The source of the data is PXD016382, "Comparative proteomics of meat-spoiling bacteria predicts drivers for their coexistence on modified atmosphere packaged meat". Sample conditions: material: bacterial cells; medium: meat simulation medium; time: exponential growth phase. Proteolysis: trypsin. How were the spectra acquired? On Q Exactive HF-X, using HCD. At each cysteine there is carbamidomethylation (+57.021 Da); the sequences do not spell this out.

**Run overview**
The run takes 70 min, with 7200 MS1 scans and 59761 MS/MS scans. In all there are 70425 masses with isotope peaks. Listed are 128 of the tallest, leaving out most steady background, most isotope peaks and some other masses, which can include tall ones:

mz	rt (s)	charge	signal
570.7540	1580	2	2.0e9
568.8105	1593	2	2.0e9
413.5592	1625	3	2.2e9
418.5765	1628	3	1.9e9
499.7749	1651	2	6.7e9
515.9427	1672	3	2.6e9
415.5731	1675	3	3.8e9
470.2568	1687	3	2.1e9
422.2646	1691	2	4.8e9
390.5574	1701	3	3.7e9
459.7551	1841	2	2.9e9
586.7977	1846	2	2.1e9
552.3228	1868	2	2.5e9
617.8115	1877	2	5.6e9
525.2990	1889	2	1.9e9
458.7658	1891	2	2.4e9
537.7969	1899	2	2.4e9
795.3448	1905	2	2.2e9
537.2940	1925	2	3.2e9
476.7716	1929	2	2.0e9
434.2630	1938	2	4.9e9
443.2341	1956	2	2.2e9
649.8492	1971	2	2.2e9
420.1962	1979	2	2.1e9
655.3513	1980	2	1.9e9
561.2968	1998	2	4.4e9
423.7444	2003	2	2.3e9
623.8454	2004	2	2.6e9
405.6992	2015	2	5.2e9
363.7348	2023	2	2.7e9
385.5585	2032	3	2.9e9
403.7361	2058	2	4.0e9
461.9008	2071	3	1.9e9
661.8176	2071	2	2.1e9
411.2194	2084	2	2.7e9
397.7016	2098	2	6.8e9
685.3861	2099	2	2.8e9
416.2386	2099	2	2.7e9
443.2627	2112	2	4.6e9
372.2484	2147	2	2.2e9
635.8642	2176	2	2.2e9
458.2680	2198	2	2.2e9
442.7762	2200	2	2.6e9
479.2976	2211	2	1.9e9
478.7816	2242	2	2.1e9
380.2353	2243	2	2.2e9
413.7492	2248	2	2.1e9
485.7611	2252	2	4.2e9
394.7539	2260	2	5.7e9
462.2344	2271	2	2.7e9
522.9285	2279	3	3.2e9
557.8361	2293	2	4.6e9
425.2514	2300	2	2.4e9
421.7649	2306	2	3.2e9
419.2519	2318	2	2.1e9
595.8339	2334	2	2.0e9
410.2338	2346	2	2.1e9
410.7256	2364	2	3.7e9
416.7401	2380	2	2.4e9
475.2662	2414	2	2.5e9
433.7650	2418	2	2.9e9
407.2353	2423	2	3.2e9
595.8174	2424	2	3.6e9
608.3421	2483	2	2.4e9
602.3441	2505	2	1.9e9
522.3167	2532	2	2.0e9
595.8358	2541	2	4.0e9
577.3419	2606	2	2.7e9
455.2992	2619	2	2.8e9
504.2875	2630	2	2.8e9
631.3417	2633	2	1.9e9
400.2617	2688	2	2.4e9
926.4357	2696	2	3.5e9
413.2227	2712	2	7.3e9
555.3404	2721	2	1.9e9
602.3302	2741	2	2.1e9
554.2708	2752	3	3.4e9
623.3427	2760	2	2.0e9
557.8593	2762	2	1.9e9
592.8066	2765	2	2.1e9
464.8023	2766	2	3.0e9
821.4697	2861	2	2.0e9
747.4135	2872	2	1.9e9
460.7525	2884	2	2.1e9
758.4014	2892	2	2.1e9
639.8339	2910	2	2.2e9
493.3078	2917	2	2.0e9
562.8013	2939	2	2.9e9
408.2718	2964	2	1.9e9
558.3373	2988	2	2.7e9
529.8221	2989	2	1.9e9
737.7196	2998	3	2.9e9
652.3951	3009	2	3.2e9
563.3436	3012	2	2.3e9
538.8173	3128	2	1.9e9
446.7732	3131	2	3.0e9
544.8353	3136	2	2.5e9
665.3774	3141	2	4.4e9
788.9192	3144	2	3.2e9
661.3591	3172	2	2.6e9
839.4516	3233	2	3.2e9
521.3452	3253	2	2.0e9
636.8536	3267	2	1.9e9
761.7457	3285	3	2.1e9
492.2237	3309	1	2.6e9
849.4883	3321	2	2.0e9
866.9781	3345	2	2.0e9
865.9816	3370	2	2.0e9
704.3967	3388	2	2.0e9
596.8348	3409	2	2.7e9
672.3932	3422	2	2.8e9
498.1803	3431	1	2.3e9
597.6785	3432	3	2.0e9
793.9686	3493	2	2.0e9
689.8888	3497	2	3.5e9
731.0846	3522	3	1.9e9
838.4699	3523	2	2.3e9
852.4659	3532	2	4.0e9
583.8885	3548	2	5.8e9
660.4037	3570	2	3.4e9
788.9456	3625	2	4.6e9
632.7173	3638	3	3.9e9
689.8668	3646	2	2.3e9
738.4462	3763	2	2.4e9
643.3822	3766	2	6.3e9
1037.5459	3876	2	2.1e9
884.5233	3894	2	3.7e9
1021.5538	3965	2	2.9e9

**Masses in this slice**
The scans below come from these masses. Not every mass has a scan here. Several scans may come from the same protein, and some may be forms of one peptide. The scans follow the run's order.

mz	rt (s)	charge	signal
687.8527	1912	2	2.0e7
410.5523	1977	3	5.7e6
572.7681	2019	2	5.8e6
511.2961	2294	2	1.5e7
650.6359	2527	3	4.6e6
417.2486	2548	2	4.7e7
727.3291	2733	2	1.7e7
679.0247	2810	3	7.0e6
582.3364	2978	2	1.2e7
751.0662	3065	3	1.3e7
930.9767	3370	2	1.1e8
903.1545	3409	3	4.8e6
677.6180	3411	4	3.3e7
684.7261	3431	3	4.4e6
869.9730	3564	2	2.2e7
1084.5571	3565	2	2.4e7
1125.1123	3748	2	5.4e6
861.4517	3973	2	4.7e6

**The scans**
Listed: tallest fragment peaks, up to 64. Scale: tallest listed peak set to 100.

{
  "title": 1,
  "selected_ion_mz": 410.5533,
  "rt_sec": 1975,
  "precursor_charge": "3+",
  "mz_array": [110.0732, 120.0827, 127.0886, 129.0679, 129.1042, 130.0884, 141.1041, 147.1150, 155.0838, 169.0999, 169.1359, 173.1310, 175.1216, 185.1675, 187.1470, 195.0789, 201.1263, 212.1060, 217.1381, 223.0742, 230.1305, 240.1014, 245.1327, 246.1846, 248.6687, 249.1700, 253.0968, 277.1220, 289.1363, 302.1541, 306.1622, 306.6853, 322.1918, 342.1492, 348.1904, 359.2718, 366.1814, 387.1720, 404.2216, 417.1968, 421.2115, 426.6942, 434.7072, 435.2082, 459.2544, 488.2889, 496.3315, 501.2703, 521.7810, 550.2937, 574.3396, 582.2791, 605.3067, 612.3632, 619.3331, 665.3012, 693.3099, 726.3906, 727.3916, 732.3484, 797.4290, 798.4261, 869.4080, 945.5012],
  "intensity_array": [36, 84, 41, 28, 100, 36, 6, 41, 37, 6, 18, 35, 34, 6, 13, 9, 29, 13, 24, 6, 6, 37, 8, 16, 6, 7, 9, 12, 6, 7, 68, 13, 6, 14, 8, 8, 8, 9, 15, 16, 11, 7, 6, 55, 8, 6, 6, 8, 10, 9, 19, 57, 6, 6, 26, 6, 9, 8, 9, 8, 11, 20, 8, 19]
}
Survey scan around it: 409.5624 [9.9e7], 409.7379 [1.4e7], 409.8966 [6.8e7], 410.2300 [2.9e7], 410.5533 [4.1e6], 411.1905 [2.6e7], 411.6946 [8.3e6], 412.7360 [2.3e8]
Ion assignments:
175.12: y1 +R
322.19: y2 +F
459.25: y3 +H
230.13: y3^2
501.27: y8^2
201.13: a2
110.07: immonium H
120.08: immonium F
First choice: DIKEEGVHFR (confidence 0.90)
Likely co-fragmented peptide: KGPFADDHLVK [z=3] - y1 147.12, y2 246.18, y3 359.27, y4 496.33, y6 726.39, y7 797.43

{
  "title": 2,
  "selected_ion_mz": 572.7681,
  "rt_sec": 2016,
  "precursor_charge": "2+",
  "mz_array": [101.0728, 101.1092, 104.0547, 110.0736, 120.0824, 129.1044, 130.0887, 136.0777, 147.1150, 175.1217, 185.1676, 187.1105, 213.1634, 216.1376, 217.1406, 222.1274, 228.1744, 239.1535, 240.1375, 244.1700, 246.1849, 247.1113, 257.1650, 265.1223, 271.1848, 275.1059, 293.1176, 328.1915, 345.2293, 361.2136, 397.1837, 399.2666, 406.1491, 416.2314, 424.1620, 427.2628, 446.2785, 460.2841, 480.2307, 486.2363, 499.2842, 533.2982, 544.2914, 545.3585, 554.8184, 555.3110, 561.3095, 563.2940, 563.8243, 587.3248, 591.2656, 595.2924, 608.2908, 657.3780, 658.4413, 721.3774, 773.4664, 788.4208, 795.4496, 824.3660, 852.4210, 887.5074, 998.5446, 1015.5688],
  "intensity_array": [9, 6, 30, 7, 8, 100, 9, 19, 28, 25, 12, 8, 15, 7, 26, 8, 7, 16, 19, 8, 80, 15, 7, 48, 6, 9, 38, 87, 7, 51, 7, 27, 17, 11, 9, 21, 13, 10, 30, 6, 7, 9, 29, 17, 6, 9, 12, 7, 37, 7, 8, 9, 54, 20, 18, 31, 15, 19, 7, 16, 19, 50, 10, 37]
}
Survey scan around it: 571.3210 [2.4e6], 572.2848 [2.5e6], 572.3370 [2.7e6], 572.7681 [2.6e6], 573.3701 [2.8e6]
Ion assignments:
175.12: y1 +R
480.23: y4 +SM[Oxidation]A
608.29: y5 +Q
721.38: y6 +I
852.42: y7 +M
293.12: b2 +EY
424.16: b3 +M
416.23: y4-64
544.29: y5-64
591.27: y5-17
657.38: y6-64
788.42: y7-64
275.11: b2-18
406.15: b3-18
265.12: a2
101.07: immonium Q
104.05: immonium M
136.08: immonium Y
First choice: EYMIQSM[Oxidation]AR (confidence 0.99)

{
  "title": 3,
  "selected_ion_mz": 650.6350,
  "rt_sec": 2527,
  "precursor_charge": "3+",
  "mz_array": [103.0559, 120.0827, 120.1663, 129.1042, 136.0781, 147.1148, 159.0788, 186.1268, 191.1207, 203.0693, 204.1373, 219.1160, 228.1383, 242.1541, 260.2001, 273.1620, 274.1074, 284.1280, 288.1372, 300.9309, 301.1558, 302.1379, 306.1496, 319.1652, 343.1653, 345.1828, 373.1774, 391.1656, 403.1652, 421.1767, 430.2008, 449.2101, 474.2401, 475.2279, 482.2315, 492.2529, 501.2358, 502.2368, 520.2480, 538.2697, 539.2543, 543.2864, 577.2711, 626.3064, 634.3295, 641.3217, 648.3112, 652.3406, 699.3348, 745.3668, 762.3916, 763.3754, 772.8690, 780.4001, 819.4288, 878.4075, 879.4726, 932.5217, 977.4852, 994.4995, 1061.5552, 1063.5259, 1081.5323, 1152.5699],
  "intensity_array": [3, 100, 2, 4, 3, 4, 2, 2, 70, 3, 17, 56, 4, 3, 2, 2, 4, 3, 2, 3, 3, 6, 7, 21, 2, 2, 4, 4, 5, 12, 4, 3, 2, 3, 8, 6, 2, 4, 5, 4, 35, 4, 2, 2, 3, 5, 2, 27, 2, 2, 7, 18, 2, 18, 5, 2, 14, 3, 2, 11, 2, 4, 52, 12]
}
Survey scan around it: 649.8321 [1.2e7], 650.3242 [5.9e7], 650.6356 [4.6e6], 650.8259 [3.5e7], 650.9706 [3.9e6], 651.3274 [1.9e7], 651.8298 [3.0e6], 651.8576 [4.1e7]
Ion assignments:
977.49: y8
699.33: y11^2 +EQY
772.87: y12^2 +F
120.08: immonium F
136.08: immonium Y
First choice: EEFFEQYGYNKENPR (confidence 0.60)

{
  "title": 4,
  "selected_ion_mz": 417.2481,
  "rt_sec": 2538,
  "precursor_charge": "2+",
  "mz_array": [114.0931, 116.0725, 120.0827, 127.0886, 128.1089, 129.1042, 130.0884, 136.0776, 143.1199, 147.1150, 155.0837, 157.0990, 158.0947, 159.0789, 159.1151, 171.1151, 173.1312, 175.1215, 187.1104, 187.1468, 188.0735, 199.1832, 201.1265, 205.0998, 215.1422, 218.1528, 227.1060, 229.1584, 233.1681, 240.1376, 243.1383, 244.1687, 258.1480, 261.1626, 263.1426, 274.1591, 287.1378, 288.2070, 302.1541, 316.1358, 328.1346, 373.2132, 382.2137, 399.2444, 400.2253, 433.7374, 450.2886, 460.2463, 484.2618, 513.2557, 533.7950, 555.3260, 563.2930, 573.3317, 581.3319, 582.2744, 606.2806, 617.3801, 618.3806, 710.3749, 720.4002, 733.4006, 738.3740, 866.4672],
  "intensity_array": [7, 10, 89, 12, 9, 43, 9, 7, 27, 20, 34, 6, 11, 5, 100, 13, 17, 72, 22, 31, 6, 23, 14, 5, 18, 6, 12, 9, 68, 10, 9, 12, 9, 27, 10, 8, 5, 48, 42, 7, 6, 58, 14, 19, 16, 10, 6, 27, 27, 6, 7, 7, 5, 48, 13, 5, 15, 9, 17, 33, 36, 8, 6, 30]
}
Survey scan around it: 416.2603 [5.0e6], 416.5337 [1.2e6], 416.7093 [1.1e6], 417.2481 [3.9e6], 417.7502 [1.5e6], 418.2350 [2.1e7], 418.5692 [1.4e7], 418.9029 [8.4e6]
Ion assignments:
147.12: y1 +K
373.21: y3 +PE
460.25: y4 +S
573.33: y5 +L
720.40: y6 +F
261.16: b2 +LF
129.10: y1-18
130.09: y1-17
258.15: y2-18
555.33: y5-18
233.17: a2
120.08: immonium F
First choice: LFLSPEK (confidence 0.99)

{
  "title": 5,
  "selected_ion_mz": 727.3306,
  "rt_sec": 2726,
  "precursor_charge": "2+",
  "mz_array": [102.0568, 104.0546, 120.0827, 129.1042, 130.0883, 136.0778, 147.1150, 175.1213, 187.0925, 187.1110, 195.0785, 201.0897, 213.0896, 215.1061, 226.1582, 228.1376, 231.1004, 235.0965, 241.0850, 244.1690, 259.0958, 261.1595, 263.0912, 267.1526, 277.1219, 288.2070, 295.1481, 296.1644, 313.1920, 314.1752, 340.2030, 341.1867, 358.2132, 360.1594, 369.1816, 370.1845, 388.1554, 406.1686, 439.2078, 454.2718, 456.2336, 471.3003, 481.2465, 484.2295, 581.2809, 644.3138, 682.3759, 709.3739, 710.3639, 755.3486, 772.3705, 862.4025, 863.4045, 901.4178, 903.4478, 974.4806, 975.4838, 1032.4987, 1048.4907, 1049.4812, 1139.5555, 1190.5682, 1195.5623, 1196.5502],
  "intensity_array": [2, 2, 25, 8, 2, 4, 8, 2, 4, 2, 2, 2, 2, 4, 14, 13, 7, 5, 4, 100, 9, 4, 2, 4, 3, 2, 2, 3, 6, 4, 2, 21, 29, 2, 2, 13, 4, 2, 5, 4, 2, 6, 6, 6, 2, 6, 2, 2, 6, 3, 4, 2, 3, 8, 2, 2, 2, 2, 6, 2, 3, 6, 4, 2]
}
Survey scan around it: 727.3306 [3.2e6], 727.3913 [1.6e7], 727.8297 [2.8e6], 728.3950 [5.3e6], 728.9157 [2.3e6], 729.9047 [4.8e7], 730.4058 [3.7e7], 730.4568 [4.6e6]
Ion assignments:
147.12: y1 +K
261.16: y2 +N
481.25: y4 +GY
644.31: y5 +Y
772.37: y6 +Q
901.42: y7 +E
1048.49: y8 +F
1195.56: y9 +F
259.10: b2 +EE
406.17: b3 +F
129.10: y1-18
130.09: y1-17
755.35: y6-17
241.09: b2-18
388.16: b3-18
102.06: a1
231.10: a2
120.08: immonium F
136.08: immonium Y
First choice: EEFFEQYGYNK (confidence 0.99)

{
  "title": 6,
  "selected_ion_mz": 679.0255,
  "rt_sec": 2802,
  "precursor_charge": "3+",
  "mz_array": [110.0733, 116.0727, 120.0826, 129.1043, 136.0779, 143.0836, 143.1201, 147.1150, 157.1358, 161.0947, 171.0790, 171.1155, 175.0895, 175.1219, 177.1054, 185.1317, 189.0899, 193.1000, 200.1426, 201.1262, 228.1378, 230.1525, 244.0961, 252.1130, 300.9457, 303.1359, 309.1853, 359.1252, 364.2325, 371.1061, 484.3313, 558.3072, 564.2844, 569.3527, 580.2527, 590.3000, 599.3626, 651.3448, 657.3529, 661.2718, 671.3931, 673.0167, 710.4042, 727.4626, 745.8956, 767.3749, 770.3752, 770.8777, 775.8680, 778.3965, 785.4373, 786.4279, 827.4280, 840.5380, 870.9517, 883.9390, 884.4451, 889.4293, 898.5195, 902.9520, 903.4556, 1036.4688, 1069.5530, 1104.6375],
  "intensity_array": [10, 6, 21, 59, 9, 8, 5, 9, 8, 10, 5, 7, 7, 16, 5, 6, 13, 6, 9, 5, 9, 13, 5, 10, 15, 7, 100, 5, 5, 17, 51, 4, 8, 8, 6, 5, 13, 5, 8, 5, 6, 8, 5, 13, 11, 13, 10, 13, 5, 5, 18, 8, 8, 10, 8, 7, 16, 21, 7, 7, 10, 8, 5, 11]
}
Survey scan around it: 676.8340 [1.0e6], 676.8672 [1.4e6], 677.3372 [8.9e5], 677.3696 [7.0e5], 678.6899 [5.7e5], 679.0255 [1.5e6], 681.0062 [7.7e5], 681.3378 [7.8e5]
Ion assignments:
175.12: y1 +R
889.43: y7
1036.47: y8 +M[Oxidation]
903.46: y16^2
558.31: b6
671.39: b7 +I
785.44: b8 +N
898.52: b9 +I
136.08: immonium Y
First choice: RASAATINIVM[Oxidation]PYYGYAR with an M+2 precursor (confidence 0.90)

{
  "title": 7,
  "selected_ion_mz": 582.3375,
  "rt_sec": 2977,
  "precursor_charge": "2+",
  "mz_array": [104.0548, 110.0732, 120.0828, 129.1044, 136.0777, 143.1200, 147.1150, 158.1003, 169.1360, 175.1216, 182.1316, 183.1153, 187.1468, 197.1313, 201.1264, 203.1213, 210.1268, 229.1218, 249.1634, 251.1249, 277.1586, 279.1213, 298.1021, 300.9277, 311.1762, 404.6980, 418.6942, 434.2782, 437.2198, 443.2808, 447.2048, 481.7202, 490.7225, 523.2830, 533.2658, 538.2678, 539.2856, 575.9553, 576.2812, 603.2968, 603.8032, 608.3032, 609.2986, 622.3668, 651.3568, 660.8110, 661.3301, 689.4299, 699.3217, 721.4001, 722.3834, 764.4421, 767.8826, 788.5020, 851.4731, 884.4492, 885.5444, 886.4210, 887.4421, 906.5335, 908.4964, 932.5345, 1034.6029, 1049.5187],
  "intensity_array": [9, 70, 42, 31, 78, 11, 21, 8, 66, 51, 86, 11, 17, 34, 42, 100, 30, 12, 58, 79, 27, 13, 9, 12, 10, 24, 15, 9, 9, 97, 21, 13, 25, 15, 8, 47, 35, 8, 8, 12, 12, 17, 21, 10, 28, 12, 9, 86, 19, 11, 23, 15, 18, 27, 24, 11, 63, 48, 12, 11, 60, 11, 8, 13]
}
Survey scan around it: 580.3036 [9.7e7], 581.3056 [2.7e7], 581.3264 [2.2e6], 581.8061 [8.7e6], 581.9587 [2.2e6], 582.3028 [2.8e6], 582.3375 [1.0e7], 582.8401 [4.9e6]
Ion assignments:
147.12: y1 +K
689.43: y7
788.50: y8 +V
443.28: y9^2 +P
279.12: b2 +FM
129.10: y1-18
434.28: y9-18^2
251.12: a2
104.05: immonium M
120.08: immonium F
First choice: FMPVGTLATVK (confidence 0.80)

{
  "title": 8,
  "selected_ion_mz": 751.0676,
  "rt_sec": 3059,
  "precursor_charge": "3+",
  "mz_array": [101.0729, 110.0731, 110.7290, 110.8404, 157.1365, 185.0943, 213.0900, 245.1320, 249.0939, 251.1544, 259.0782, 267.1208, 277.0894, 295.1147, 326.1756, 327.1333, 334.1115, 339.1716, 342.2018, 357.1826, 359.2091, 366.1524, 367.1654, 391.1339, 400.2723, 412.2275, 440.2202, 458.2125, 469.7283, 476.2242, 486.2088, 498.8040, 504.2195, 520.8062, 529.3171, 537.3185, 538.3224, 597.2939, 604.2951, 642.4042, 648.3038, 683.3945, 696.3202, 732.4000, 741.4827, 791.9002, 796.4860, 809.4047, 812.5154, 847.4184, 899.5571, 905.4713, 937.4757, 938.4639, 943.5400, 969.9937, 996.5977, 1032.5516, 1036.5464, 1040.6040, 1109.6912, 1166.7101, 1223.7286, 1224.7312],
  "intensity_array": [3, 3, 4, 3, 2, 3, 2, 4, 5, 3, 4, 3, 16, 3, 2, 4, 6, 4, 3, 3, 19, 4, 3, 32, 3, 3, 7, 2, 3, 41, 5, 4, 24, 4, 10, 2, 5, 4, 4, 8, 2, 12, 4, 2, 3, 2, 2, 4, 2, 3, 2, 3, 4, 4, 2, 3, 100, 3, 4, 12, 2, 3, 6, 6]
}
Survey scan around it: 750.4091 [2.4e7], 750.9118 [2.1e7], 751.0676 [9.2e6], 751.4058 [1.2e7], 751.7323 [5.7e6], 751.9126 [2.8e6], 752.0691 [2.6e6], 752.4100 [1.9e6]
Ion assignments:
400.27: y3 +KPR
683.39: y6 +PAD
342.20: y6^2
796.49: y7 +L
943.54: y8 +F
1040.60: y9 +P
520.81: y9^2
251.15: b2 +HL
696.32: b6
809.40: b7 +L
938.46: b8 +E
469.73: b8^2
597.29: b11-18^2
110.07: immonium H
First choice: HLMNEALEATTPFLPADKPR (confidence 0.90)
Likely co-fragmented peptide: M[Oxidation]EGGIPSAVIGLPSR [z=2] - b2 277.09, b3 334.11, y3 359.21, b4 391.13, b5 504.22, y5 529.32, y6 642.40, y8 812.52, y10 996.60, y11 1109.69, y12 1166.71, y13 1223.73

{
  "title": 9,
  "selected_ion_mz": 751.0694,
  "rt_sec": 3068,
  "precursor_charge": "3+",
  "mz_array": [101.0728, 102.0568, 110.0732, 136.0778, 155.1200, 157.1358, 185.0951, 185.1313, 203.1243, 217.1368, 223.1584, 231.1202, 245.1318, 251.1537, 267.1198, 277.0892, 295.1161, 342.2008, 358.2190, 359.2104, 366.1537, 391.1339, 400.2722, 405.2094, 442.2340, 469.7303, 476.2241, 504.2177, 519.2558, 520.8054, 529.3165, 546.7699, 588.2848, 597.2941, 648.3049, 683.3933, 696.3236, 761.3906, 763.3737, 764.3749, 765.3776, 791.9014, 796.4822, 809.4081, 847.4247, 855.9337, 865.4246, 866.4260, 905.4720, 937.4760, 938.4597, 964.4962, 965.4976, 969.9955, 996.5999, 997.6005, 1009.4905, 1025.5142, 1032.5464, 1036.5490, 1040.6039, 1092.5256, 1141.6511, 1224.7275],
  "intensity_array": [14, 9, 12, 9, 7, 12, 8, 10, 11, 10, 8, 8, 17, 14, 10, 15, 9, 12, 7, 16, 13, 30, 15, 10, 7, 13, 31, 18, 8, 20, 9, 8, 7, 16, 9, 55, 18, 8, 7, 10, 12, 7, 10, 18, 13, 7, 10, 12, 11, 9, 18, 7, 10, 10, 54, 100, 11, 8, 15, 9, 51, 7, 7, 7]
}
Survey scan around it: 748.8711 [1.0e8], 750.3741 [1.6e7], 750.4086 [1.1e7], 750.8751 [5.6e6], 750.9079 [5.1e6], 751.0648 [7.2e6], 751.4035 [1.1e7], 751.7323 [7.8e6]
The same precursor as scan 8 and at about the same time. Shared peaks include that scan's b8, b8^2, y3, y6, y6^2, y7, y9 and y9^2.
Ion assignments:
400.27: y3 +KPR
683.39: y6 +PAD
342.20: y6^2
796.48: y7 +L
1040.60: y9 +PF
520.81: y9^2
1141.65: y10 +T
251.15: b2 +HL
696.32: b6
809.41: b7 +L
405.21: b7^2
938.46: b8 +E
469.73: b8^2
1009.49: b9 +A
1092.53: b10-18
546.77: b10-18^2
597.29: b11-18^2
223.16: a2
358.22: internal PFL
102.06: immonium E
110.07: immonium H
First choice: HLMNEALEATTPFLPADKPR (confidence 0.99)
Likely co-fragmented peptide: M[Oxidation]EGGIPSAVIGLPSR [z=2] - b2 277.09, y3 359.21, b4 391.13, b5 504.22, y5 529.32, y10 996.60

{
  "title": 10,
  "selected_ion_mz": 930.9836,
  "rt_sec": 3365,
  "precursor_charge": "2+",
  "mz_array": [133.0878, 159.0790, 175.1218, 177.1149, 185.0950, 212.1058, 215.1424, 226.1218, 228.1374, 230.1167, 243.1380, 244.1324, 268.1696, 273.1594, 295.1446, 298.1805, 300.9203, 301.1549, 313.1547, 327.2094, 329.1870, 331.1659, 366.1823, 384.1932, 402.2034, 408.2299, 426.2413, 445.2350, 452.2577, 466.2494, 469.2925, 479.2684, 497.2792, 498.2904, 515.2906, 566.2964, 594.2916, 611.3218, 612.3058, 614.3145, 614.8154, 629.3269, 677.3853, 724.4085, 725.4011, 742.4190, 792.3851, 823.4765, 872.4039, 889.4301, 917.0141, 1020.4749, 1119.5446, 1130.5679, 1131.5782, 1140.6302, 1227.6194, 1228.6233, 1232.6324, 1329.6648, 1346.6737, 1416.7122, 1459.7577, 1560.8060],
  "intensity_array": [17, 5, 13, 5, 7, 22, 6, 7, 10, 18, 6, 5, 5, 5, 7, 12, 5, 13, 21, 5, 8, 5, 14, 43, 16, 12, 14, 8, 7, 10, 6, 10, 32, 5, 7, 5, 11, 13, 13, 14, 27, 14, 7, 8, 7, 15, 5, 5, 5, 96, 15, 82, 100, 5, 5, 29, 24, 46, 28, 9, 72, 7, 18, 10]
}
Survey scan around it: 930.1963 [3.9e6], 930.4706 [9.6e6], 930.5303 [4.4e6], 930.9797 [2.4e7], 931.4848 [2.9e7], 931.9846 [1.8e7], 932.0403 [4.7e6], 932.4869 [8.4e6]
Ion assignments:
175.12: y1 +R
466.25: y4 +GYA
792.39: y6 +YY
889.43: y7 +P
1020.47: y8 +M
1119.54: y9 +V
1346.67: y11 +NI
1459.76: y12 +I
1560.81: y13 +T
159.08: b2 +AS
230.12: b3 +A
301.15: b4 +A
402.20: b5 +T
515.29: b6 +I
629.33: b7 +N
742.42: b8 +I
872.40: y7-17
212.11: b3-18
384.19: b5-18
497.28: b6-18
611.32: b7-18
612.31: b7-17
724.41: b8-18
823.48: b9-18
273.16: a4
215.14: internal TI
226.12: internal AAT-18
228.14: internal IN
244.13: internal AAT
327.21: internal NIV
329.19: internal TIN
331.17: internal SAAT
First choice: ASAATINIVMPYYGYAR (confidence 0.99)

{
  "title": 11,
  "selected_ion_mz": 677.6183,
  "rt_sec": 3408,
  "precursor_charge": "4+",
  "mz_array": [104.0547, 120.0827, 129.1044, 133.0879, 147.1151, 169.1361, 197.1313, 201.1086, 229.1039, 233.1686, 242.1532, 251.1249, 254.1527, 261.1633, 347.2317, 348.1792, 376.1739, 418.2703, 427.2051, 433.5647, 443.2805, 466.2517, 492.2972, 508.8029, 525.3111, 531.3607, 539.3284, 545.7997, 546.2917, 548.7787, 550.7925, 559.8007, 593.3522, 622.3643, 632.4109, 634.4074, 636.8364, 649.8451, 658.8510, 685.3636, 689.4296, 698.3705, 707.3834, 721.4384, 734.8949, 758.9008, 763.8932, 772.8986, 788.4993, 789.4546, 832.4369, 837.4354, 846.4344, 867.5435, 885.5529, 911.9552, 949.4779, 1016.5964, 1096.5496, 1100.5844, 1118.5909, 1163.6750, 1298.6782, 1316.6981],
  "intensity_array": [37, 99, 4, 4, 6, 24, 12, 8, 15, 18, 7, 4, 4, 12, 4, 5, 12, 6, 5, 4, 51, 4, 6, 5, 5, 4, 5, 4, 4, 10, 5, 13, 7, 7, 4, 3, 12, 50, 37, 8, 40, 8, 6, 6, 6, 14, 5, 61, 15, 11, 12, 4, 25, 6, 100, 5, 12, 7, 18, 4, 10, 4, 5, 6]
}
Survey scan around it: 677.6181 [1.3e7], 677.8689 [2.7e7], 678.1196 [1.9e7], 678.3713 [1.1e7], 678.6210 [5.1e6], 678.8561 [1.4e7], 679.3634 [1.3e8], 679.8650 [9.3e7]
Ion assignments:
147.12: y1 +K
347.23: y3 +TV
418.27: y4 +A
531.36: y5 +L
632.41: y6 +T
689.43: y7 +G
788.50: y8 +V
885.55: y9 +P
443.28: y9^2
1016.60: y10 +M
508.80: y10^2
1163.68: y11 +F
242.15: b3 +AGI
492.30: b5 +IH
593.35: b6 +T
1118.59: b11
559.80: b11^2
1316.70: b13 +PT
658.85: b13^2
707.38: b14^2 +P
772.90: b15^2 +M
846.43: b16^2 +F
911.96: b17^2 +M
129.10: y1-18
867.54: y9-18
1100.58: b11-18
550.79: b11-18^2
1298.68: b13-18
649.85: b13-18^2
698.37: b14-18^2
763.89: b15-18^2
837.44: b16-18^2
169.14: internal PV-28
197.13: internal PV
201.11: internal PM-28
229.10: internal PM
254.15: internal PVG
376.17: internal PMF
427.21: internal PTPM
539.33: internal PVGTLA
104.05: immonium M
120.08: immonium F
First choice: AGIIHTPHGSFPTPMFMPVGTLATVK (confidence 0.99)

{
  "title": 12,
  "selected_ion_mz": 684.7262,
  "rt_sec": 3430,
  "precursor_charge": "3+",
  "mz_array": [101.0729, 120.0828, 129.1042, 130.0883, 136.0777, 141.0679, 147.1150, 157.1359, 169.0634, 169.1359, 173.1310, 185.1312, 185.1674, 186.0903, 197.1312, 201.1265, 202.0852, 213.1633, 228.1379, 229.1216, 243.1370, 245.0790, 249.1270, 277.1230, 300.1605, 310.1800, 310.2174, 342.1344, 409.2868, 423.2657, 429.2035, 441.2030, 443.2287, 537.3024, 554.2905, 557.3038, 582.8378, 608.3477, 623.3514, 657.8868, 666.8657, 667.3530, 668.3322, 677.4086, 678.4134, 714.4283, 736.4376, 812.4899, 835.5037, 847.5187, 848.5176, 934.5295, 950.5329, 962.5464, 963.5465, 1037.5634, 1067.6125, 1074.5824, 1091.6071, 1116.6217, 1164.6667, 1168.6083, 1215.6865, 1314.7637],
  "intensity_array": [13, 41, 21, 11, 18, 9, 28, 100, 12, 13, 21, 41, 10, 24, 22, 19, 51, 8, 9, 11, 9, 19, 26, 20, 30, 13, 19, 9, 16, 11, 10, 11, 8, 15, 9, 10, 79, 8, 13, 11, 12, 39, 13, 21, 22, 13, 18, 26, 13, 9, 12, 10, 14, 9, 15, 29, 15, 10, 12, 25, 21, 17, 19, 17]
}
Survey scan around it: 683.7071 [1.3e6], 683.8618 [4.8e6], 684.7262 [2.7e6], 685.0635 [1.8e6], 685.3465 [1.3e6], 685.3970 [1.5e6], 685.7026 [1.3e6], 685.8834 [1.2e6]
Ion assignments:
147.12: y1 +K
310.18: y2 +Y
423.27: y3 +L
835.50: y7
1116.62: y10 +GSH
1215.69: y11 +V
608.35: y11^2
1314.76: y12 +V
657.89: y12^2
714.43: y13^2 +I
812.49: y15^2 +PV
934.53: y17^2 +DE
623.35: y17^3
185.13: b2 +AL
300.16: b3 +D
429.20: b4 +E
129.10: y1-18
130.09: y1-17
157.14: a2
310.22: internal PVI
342.13: internal DEP
409.29: internal PVIV
441.20: internal DEPV
136.08: immonium Y
First choice: ALDEPVIVVGSHADILLYK (confidence 0.99)

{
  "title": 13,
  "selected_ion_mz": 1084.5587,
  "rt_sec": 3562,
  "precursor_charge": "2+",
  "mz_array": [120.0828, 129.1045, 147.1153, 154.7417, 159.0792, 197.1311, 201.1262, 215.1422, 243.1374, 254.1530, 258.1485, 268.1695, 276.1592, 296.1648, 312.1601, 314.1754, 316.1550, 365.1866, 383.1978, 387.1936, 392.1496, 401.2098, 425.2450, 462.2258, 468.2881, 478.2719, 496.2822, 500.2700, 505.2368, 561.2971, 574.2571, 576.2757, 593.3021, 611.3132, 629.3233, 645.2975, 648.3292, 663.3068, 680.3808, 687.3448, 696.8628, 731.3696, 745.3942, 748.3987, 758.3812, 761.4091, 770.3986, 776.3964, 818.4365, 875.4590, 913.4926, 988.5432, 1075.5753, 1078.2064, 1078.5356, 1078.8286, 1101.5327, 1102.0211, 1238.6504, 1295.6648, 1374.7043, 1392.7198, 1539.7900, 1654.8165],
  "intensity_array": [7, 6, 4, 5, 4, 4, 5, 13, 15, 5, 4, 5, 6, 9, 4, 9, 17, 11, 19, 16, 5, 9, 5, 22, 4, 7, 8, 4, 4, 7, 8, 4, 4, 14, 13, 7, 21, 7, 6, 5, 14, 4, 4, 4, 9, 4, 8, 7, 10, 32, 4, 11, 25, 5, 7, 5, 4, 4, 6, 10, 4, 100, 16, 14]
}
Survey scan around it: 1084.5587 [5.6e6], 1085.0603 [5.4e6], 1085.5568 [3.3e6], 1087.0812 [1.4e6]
Ion assignments:
147.12: y1 +K
276.16: y2 +E
462.23: y4 +GE
561.30: y5 +V
648.33: y6 +S
761.41: y7 +L
818.44: y8 +G
875.46: y9 +G
988.54: y10 +I
1075.58: y11 +S
1238.65: y12 +Y
1295.66: y13 +G
1392.72: y14 +P
696.86: y14^2
1539.79: y15 +F
770.40: y15^2
1654.82: y16 +D
243.14: b2 +EL
314.18: b3 +A
401.21: b4 +S
629.32: b6 +LD
776.40: b7 +F
129.10: y1-18
258.15: y2-18
387.19: y3-18
1374.70: y14-18
296.16: b3-18
383.20: b4-18
496.28: b5-18
611.31: b6-18
758.38: b7-18
215.14: a2
748.40: a7
159.08: internal AS
201.13: internal SL
316.16: internal SLD
120.08: immonium F
First choice: ELASLDFPGYSIGGLSVGEEK (confidence 0.99)

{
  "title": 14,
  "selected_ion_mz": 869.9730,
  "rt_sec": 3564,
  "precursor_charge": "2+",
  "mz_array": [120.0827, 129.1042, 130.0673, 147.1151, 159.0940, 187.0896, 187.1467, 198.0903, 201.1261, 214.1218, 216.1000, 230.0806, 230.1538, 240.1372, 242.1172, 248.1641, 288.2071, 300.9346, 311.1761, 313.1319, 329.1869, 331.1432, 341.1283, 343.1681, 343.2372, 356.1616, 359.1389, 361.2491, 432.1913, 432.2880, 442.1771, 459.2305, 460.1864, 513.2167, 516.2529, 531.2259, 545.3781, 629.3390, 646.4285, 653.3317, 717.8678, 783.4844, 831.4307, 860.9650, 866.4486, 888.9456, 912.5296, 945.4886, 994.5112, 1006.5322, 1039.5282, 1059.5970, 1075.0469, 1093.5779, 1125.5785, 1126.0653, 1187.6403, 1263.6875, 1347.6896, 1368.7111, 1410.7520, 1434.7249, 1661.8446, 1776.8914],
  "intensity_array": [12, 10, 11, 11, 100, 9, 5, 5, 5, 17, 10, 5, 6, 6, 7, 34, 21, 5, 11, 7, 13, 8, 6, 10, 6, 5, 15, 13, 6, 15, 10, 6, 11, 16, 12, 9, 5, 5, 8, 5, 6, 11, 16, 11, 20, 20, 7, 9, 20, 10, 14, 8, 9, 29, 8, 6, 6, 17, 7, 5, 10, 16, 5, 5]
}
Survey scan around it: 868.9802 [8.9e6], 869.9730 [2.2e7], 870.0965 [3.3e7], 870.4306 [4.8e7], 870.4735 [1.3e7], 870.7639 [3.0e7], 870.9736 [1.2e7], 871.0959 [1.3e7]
Ion assignments:
288.21: y2 +LR
653.33: y5 +YSD
866.45: y8 +GGV
994.51: y9 +Q
1093.58: y10 +V
1263.69: y12 +GI
1410.75: y13 +F
216.10: b2 +QS
329.19: b3 +L
198.09: b2-18
311.18: b3-18
459.23: b4-17
516.25: b5-17
629.34: b6-17
860.97: prec-18^2
214.12: internal GGV
120.08: immonium F
First choice: QSLFGIVQGGVYSDLR (confidence 0.99)

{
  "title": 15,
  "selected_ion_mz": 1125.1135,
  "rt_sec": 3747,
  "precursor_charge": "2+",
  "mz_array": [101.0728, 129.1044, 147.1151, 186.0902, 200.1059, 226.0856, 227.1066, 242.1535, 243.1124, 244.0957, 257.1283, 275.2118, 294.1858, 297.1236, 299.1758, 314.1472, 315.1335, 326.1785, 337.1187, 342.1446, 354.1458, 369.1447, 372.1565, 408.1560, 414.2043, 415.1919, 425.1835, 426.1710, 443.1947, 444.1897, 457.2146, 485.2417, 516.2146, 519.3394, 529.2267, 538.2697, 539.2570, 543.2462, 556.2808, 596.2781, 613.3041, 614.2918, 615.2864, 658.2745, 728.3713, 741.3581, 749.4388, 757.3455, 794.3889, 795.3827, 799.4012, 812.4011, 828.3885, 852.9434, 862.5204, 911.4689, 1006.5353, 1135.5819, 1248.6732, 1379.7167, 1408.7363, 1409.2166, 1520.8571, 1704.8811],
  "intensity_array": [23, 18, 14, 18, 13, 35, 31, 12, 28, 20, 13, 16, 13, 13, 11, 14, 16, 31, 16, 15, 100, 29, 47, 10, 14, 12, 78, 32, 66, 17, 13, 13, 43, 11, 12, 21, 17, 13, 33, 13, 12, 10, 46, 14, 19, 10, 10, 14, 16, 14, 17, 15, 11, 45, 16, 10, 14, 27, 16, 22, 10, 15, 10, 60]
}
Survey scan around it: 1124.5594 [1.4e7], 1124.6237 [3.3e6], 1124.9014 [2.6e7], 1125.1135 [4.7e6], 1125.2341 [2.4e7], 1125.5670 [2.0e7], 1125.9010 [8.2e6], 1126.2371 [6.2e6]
Ion assignments: none
First choice: unidentified

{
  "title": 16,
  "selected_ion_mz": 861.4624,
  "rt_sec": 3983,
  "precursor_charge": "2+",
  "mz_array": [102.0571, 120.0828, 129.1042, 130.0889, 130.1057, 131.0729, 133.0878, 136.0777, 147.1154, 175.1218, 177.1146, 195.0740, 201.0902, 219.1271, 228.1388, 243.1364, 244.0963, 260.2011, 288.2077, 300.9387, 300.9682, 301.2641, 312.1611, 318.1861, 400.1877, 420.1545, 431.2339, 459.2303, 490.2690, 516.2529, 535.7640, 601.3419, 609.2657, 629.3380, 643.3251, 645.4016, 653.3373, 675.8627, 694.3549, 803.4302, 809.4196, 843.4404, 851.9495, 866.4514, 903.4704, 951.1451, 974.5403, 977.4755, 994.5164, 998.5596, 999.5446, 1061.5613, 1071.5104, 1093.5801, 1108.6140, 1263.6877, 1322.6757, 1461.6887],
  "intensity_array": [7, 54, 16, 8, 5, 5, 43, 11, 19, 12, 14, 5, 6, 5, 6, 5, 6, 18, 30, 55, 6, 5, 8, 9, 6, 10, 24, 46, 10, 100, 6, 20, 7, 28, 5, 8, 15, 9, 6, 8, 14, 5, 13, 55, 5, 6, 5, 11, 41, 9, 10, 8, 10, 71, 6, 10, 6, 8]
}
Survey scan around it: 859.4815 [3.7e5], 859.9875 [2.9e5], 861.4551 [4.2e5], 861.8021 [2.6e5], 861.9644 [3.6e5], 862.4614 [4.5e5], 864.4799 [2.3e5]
Relative to scan 14, the neutral mass is about 17.02 Da lighter. Recurring here: scan 14's y2, y5, y8, y9, y10 and y12. Moved by the same mass: scan 14's b3 to 312.16.
Ion assignments:
175.12: y1 +R
288.21: y2 +L
490.27: y4 +SD
653.34: y5 +Y
809.42: y7 +GV
866.45: y8 +G
994.52: y9 +Q
1093.58: y10 +V
1263.69: y12 +GI
312.16: b3 +[Gln->pyro-Glu]-QSL
459.23: b4 +F
516.25: b5 +G
629.34: b6 +I
977.48: y9-17
431.23: a4
601.34: a6
228.14: internal VQ
318.19: internal LFG
120.08: immonium F
136.08: immonium Y
First choice: [Gln->pyro-Glu]-QSLFGIVQGGVYSDLR (confidence 0.99)

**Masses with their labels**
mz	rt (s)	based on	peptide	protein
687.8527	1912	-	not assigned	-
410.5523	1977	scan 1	DIKEEGVHFR	tgt
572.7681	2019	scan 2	EYMIQSM[Oxidation]AR	tgt
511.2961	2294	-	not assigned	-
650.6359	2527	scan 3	EEFFEQYGYNKENPR (uncertain)	tgt, if the peptide is right
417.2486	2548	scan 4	LFLSPEK	tgt
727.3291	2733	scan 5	EEFFEQYGYNK	tgt
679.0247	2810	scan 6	RASAATINIVM[Oxidation]PYYGYAR with an M+2 precursor	prs
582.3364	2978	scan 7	FMPVGTLATVK (uncertain)	tgt, if the peptide is right
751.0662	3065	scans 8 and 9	HLMNEALEATTPFLPADKPR	tgt
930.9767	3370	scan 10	ASAATINIVMPYYGYAR	prs
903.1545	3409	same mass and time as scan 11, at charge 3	AGIIHTPHGSFPTPMFMPVGTLATVK	tgt
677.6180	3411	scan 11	AGIIHTPHGSFPTPMFMPVGTLATVK	tgt
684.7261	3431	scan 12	ALDEPVIVVGSHADILLYK	tsaB
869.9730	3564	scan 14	QSLFGIVQGGVYSDLR	tgt
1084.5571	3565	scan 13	ELASLDFPGYSIGGLSVGEEK	tgt
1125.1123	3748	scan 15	not assigned	-
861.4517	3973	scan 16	[Gln->pyro-Glu]-QSLFGIVQGGVYSDLR	tgt

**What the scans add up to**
- Scans 1, 2, 4, 5, 8, 9, 11, 13, 14 and 16: 8 peptides of Queuine tRNA-ribosyltransferase (tgt, A0A1D2LQ71). These scans cover residues 20-45, 109-118, 126-132, 159-167, 185-200, 206-246 and 364-374 of its 380 residues. Scans 3 and 7 may belong here too.
- Scans 6 and 10: 2 peptides of Ribose-phosphate pyrophosphokinase (prs, A0A1D2M0D6). These scans cover residues 85-102 of its 318 residues.